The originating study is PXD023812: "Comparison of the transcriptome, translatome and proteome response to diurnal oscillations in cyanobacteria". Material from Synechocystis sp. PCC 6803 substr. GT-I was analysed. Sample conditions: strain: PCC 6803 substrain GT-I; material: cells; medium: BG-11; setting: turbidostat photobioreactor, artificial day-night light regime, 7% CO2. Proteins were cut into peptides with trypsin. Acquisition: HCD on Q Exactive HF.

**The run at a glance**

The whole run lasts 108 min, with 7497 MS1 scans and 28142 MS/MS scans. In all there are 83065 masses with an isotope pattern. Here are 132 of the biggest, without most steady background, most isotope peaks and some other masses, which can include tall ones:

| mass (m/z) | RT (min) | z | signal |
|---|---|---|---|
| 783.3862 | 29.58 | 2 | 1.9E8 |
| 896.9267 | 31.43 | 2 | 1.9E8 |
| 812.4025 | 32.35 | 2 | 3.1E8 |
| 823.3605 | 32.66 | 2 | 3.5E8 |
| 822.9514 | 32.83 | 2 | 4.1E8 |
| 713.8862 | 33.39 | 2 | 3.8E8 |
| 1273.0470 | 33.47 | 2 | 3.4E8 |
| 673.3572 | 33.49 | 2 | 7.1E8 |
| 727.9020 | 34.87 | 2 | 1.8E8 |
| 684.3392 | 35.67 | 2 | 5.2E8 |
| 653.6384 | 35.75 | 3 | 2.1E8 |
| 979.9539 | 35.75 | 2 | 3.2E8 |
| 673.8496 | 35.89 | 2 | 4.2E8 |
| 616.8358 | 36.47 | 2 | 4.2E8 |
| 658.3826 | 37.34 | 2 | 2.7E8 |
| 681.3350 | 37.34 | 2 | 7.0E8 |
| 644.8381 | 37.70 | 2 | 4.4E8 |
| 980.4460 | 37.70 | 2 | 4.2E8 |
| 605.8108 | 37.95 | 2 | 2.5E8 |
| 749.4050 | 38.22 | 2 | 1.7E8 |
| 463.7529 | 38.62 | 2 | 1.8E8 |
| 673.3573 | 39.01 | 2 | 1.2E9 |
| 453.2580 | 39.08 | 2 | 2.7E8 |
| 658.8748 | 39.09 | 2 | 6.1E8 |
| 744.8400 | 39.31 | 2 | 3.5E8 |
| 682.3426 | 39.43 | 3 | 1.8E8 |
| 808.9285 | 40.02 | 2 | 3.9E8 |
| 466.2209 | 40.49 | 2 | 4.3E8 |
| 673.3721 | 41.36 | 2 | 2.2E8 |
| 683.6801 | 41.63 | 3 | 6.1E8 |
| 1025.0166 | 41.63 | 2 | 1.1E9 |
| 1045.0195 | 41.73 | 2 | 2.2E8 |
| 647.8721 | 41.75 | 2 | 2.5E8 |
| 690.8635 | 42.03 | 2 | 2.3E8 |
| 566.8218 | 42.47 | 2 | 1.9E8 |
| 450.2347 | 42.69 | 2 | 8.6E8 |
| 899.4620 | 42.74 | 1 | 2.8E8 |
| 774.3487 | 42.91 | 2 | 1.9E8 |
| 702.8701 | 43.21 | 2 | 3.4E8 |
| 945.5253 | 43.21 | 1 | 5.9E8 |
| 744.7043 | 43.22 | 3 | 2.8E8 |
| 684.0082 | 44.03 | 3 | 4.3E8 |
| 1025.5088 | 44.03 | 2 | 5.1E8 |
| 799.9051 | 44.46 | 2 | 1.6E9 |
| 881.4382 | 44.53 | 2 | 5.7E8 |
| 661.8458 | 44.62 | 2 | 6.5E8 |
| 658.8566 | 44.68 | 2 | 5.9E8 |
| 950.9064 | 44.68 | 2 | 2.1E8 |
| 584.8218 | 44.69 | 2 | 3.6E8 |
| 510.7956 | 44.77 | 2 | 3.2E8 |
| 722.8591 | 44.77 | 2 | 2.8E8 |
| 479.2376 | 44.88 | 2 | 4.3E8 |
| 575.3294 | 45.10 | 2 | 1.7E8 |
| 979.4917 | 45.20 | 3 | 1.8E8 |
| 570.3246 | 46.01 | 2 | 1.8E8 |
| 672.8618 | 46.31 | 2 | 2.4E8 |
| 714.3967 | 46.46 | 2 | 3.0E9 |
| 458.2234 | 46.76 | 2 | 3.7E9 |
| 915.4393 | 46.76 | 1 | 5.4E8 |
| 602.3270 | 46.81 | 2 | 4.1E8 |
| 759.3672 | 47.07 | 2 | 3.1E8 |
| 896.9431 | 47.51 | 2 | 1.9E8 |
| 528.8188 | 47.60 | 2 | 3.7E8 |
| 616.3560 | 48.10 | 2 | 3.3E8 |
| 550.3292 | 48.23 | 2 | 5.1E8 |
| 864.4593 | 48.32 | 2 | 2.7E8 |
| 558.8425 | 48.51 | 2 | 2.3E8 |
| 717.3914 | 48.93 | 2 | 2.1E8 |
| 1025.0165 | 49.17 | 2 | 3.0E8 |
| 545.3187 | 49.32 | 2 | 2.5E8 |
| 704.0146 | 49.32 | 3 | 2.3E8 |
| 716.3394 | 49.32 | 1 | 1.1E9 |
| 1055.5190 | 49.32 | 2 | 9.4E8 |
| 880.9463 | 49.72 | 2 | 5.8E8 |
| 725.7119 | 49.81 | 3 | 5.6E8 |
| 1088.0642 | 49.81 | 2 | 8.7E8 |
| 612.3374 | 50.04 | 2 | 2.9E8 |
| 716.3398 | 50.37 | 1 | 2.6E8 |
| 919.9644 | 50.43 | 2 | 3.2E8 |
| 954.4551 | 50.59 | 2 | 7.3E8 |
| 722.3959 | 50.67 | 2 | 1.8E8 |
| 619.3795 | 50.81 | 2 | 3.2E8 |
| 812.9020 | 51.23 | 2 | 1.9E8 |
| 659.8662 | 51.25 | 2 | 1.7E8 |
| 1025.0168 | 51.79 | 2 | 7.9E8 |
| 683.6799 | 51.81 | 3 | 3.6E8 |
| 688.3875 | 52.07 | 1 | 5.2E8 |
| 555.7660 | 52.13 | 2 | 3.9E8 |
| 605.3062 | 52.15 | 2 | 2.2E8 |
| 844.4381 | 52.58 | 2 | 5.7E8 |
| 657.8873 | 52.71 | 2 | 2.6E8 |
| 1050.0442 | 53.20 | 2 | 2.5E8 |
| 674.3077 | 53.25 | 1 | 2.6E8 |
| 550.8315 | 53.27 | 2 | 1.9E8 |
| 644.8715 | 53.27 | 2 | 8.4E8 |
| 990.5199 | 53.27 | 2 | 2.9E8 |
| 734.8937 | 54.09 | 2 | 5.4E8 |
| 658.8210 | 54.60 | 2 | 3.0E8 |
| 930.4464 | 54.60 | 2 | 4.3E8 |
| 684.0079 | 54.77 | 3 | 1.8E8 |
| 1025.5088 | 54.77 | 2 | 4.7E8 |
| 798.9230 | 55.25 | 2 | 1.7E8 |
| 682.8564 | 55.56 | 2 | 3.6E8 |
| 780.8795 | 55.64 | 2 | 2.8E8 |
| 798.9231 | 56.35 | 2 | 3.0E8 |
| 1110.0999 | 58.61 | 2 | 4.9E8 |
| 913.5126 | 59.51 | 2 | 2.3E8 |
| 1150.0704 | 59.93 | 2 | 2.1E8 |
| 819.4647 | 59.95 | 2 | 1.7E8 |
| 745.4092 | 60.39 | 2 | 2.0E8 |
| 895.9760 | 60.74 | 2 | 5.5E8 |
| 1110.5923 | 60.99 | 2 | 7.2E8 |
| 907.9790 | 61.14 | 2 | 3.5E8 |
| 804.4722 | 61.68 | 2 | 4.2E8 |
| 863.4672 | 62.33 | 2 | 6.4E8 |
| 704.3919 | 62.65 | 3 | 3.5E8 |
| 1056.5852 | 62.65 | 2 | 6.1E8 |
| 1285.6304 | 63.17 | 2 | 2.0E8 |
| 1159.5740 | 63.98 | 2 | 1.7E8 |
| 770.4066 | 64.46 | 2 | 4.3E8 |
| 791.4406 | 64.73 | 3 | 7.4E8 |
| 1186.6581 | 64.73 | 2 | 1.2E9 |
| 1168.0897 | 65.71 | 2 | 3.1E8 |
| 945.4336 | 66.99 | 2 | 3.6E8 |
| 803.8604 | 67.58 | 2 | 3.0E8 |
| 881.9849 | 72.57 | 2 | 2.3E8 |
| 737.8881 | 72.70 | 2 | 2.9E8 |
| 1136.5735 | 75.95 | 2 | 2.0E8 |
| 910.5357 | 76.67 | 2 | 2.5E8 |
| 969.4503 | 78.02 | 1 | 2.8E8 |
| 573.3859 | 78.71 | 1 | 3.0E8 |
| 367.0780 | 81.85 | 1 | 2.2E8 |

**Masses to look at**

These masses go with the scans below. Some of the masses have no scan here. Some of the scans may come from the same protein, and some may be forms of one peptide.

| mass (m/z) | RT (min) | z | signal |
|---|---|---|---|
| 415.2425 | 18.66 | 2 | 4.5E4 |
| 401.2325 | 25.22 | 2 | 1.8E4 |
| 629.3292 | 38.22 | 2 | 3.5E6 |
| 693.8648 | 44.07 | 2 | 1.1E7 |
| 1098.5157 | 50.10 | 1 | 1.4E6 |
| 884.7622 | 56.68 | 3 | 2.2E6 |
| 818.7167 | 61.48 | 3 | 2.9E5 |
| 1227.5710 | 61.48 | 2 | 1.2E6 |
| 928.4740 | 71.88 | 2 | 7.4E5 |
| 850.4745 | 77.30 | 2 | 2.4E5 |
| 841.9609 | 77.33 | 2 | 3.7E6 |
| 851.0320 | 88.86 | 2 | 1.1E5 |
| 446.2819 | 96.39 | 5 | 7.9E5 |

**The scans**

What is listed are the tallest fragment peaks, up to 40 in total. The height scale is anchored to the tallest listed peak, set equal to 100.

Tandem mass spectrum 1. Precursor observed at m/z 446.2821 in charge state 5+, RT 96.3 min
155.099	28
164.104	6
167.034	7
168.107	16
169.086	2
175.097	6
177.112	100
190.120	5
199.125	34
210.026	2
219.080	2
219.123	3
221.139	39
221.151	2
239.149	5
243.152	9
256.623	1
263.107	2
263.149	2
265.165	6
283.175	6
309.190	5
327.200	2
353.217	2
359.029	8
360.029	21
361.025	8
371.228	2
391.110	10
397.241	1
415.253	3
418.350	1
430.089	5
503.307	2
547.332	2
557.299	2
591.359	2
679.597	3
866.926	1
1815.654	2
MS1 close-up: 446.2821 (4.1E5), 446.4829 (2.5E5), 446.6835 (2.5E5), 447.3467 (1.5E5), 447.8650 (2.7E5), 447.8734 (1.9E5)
Candidate peptides: not identified

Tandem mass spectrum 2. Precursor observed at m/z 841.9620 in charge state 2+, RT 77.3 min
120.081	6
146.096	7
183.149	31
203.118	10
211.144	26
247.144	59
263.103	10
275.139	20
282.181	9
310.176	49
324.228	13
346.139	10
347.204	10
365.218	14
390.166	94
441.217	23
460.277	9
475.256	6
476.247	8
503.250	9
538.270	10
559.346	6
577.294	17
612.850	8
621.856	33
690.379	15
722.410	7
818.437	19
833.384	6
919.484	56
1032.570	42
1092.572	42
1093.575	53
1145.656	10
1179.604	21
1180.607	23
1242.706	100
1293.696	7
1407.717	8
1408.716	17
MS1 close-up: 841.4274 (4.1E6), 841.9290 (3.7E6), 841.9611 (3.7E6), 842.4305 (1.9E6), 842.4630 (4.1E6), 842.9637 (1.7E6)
Candidate peptides:
- [Gln->pyro-Glu]-QVVMPLLTQITETAR, near certain, 99%
From: Shikimate dehydrogenase (NADP(+)) (aroE, P74591)
Fragment matches: 347.204 = y3, 476.247 = y4, 577.294 = y5, 690.379 = y6, 818.437 = y7, 919.484 = y8, 1032.570 = y9, 1145.656 = y10, 1242.706 = y11, 621.856 = y11 2+, 310.176 = b3, 441.217 = b4, 538.270 = b5, 612.850 = y11-H2O 2+, 282.181 = a3, 183.149 = PL-CO internal, 211.144 = PL internal, 324.228 = PLL internal

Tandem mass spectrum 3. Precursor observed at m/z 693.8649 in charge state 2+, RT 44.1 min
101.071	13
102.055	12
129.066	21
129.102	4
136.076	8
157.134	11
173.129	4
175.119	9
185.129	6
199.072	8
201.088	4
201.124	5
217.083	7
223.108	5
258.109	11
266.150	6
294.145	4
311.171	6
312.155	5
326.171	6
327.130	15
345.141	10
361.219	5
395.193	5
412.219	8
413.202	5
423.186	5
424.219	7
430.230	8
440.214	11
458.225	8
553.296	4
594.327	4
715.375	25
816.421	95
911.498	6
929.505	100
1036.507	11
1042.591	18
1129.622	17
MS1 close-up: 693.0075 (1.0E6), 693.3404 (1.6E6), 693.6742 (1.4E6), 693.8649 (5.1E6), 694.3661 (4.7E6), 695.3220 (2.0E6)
Candidate peptides:
- GAESLLTN[Ammonia-loss]GSISVR, likely, 70%
From: Phycobilisome 32.1 kDa linker polypeptide, phycocyanin-associated, rod 1 (cpcC1, P73203), if the peptide is right
Fragment matches: 175.119 = y1, 361.219 = y3, 715.375 = y7, 816.421 = y8, 929.505 = y9, 1042.591 = y10, 1129.622 = y11, 129.066 = b2, 258.109 = b3, 345.141 = b4, 458.225 = b5, 911.498 = y9-H2O, 327.130 = b4-H2O, 440.214 = b5-H2O, 553.296 = b6-H2O, 101.071 = a2, 430.230 = a5, 173.129 = SL-CO internal, 199.072 = TN[Ammonia-loss] internal, 201.088 = AE internal, 201.124 = SL internal, 217.083 = ES internal, 294.145 = LTN[Ammonia-loss]-H2O internal, 312.155 = LTN[Ammonia-loss] internal, 102.055 = imm. E

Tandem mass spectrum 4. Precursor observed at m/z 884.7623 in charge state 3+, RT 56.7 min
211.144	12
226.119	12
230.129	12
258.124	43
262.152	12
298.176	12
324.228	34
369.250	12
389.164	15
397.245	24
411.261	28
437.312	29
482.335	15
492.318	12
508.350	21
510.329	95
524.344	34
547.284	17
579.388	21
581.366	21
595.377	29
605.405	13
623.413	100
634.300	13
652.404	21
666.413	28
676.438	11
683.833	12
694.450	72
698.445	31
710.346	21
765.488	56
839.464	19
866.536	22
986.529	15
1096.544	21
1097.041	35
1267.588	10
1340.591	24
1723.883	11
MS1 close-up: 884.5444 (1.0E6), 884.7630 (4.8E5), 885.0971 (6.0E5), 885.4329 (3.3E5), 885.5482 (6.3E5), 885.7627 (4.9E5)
Candidate peptides:
- TVPQIFVNDQGIGGC[Carbamidomethyl]DQLYGLDSR, toss-up, 60%
- AWMAPQDQPHENFIFPEEVLPR as its M+1 isotope, long shot, 10%
From: Probable glutaredoxin slr1562 (slr1562, P74593), if the peptide is right
Fragment matches, taking the likeliest candidate: 262.152 = y2, 547.284 = y5, 710.346 = y6, 1340.591 = y12, 298.176 = b3

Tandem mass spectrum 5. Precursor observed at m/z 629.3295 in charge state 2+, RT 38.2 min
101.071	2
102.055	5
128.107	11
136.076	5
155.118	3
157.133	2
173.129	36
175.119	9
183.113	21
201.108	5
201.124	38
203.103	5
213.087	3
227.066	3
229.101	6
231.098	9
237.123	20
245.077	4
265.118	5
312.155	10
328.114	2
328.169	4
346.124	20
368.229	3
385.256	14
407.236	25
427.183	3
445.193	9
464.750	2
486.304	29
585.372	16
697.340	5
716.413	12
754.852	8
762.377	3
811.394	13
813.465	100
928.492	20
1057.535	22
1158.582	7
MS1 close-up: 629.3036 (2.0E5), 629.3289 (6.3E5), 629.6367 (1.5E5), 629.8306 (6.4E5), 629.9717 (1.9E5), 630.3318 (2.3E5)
Candidate peptides:
- VTEDPMVTPLR, near certain, 99%
From: NAD(P)H-quinone oxidoreductase subunit I (ndhI, P26525)
Fragment matches: 175.119 = y1, 385.256 = y3, 486.304 = y4, 585.372 = y5, 716.413 = y6, 813.465 = y7, 407.236 = y7 2+, 928.492 = y8, 464.750 = y8 2+, 1057.535 = y9, 1158.582 = y10, 201.124 = b2, 445.193 = b4, 368.229 = y3-NH3, 183.113 = b2-H2O, 312.155 = b3-H2O, 427.183 = b4-H2O, 173.129 = a2, 201.108 = PM-CO internal, 203.103 = TE-CO internal, 213.087 = DP internal, 227.066 = ED-H2O internal, 229.101 = PM internal, 231.098 = TE internal, 245.077 = ED internal, 328.114 = TED-H2O internal, 328.169 = PMV internal, 346.124 = TED internal, 102.055 = imm. E

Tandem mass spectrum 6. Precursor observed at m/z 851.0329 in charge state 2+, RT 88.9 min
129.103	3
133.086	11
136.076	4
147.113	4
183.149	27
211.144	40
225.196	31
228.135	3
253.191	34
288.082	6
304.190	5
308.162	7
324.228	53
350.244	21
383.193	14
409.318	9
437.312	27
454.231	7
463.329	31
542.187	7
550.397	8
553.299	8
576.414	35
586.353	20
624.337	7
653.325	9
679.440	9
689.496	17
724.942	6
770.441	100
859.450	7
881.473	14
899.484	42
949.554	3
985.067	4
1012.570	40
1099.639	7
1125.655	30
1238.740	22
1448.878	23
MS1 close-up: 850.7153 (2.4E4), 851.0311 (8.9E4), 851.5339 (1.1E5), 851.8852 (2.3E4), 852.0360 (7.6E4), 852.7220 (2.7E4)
Candidate peptides: no peptide assigned

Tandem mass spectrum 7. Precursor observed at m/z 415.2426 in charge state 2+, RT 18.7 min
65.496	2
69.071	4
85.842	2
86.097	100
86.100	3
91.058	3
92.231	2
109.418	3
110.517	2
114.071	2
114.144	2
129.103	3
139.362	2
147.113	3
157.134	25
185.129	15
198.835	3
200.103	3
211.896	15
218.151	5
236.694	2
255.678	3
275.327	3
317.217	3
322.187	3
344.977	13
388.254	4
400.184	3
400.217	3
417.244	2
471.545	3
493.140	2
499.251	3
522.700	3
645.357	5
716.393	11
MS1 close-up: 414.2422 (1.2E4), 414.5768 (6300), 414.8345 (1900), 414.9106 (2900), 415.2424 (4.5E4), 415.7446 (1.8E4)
Candidate peptides:
- IAEQAVAK, near certain, 99%
From: ATP synthase subunit b (atpF, P27181)
Fragment matches: 147.113 = y1, 218.151 = y2, 317.217 = y3, 388.254 = y4, 645.357 = y6, 716.393 = y7, 185.129 = b2, 129.103 = y1-H2O, 157.134 = a2, 200.103 = QA internal, 400.184 = AEQA internal, 86.097 = imm. L/I

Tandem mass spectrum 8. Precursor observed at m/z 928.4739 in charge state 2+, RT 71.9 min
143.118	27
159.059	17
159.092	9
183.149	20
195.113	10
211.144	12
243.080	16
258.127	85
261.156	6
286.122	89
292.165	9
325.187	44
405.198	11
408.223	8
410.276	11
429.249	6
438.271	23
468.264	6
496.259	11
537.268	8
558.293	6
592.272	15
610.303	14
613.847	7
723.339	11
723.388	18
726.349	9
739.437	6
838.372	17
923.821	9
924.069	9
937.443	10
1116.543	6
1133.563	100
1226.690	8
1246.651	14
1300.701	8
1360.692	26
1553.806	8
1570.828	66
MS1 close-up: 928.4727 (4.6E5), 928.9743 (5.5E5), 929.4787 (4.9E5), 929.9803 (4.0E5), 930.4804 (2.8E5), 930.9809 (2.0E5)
Candidate peptides:
- [Delta:H(2)C(2)]-VC[Carbamidomethyl]PINLPVVDWEFNK, very likely, 90%
From: NAD(P)H-quinone oxidoreductase subunit I (ndhI, P26525)
Fragment matches: 261.156 = y2, 408.223 = y3, 537.268 = y4, 838.372 = y6, 937.443 = y7, 1133.563 = y9, 1246.651 = y10, 1360.692 = y11, 1570.828 = y13, 286.122 = b2, 496.259 = b4, 610.303 = b5, 723.388 = b6, 1116.543 = y9-NH3, 1553.806 = y13-NH3, 258.127 = a2, 468.264 = a4, 183.149 = PI-CO internal, 211.144 = PI internal, 325.187 = PIN internal, 438.271 = PINL internal, 726.349 = PVVDWE internal, 159.092 = imm. W

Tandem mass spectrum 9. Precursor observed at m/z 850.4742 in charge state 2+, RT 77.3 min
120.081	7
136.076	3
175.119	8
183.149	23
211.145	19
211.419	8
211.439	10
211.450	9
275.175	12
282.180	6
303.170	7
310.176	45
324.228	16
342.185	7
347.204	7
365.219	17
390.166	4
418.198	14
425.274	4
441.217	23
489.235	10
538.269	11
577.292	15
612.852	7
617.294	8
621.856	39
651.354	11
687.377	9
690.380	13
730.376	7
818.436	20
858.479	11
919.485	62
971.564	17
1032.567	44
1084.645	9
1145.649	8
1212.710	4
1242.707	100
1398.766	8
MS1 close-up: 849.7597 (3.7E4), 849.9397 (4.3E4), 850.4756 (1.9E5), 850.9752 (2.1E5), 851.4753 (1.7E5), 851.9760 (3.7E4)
Against scan 2, this peptide measures about 17.02 Da heavier. Shared peaks include scan 2's y5, y6, y7, y8, y9, y10, y11 and y11 2+.
Candidate peptides:
- QVVMPLLTQITETAR, near certain, 99%
From: Shikimate dehydrogenase (NADP(+)) (aroE, P74591)
Fragment matches: 175.119 = y1, 347.204 = y3, 577.292 = y5, 690.380 = y6, 818.436 = y7, 919.485 = y8, 1032.567 = y9, 1145.649 = y10, 1242.707 = y11, 621.856 = y11 2+, 687.377 = y12 2+, 612.852 = y11-H2O 2+, 310.176 = b3-NH3, 441.217 = b4-NH3, 538.269 = b5-NH3, 651.354 = b6-NH3, 183.149 = PL-CO internal, 211.145 = PL internal, 324.228 = PLL internal, 342.185 = MPL internal, 425.274 = PLLT internal

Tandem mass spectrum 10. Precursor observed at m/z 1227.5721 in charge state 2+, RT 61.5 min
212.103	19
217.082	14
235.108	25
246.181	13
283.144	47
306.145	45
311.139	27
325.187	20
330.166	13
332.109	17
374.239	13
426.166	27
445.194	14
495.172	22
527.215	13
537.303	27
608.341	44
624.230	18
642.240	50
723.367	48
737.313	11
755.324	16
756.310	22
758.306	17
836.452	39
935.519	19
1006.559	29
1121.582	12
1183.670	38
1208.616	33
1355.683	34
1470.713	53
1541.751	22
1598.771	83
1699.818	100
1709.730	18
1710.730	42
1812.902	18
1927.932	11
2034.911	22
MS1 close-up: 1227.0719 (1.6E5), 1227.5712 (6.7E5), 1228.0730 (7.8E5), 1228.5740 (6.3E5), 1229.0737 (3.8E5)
Candidate peptides:
- FYDTDITGADFSDAVIDAYQVK, near certain, 99%
From: Sll0301 protein (sll0301, Q55531)
Fragment matches: 246.181 = y2, 374.239 = y3, 537.303 = y4, 608.341 = y5, 723.367 = y6, 836.452 = y7, 935.519 = y8, 1006.559 = y9, 1121.582 = y10, 1208.616 = y11, 1355.683 = y12, 1470.713 = y13, 1541.751 = y14, 1598.771 = y15, 1699.818 = y16, 1812.902 = y17, 1927.932 = y18, 311.139 = b2, 426.166 = b3, 527.215 = b4, 642.240 = b5, 755.324 = b6, 624.230 = b5-H2O, 737.313 = b6-H2O, 283.144 = a2, 217.082 = DT internal, 235.108 = FS internal, 330.166 = TDI internal, 332.109 = DTD internal, 445.194 = DTDI internal, 495.172 = YDTD internal

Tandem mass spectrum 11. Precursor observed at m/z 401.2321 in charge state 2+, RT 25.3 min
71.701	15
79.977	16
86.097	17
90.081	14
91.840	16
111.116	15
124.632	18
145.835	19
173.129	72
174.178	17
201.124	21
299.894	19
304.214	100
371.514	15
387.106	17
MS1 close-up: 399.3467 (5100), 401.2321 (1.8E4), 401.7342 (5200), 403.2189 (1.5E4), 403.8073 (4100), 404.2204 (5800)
Candidate peptides: none found

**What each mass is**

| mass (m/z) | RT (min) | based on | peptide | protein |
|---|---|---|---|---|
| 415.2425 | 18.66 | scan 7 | IAEQAVAK | atpF |
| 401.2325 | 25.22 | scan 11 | unlabelled | - |
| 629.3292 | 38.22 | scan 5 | VTEDPMVTPLR | ndhI |
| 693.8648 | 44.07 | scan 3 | GAESLLTN[Ammonia-loss]GSISVR (uncertain) | cpcC1, if the peptide is right |
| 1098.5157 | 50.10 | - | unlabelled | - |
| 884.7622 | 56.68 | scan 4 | TVPQIFVNDQGIGGC[Carbamidomethyl]DQLYGLDSR (uncertain) | slr1562, if the peptide is right |
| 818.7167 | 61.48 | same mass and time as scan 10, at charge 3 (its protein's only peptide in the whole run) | FYDTDITGADFSDAVIDAYQVK | Sll0301 protein (Q55531) (rests on one peptide) |
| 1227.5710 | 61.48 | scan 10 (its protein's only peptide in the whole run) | FYDTDITGADFSDAVIDAYQVK | Sll0301 protein (Q55531) (rests on one peptide) |
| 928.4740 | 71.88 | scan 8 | [Delta:H(2)C(2)]-VC[Carbamidomethyl]PINLPVVDWEFNK | ndhI |
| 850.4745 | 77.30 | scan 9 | QVVMPLLTQITETAR | aroE |
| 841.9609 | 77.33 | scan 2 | [Gln->pyro-Glu]-QVVMPLLTQITETAR | aroE |
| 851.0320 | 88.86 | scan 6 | unlabelled | - |
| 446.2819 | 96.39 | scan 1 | unlabelled | - |

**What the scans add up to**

- Scans 5 and 8: 2 peptides of NAD(P)H-quinone oxidoreductase subunit I (ndhI, P26525). These scans cover residues 74-88 and 150-160 of its 193 residues.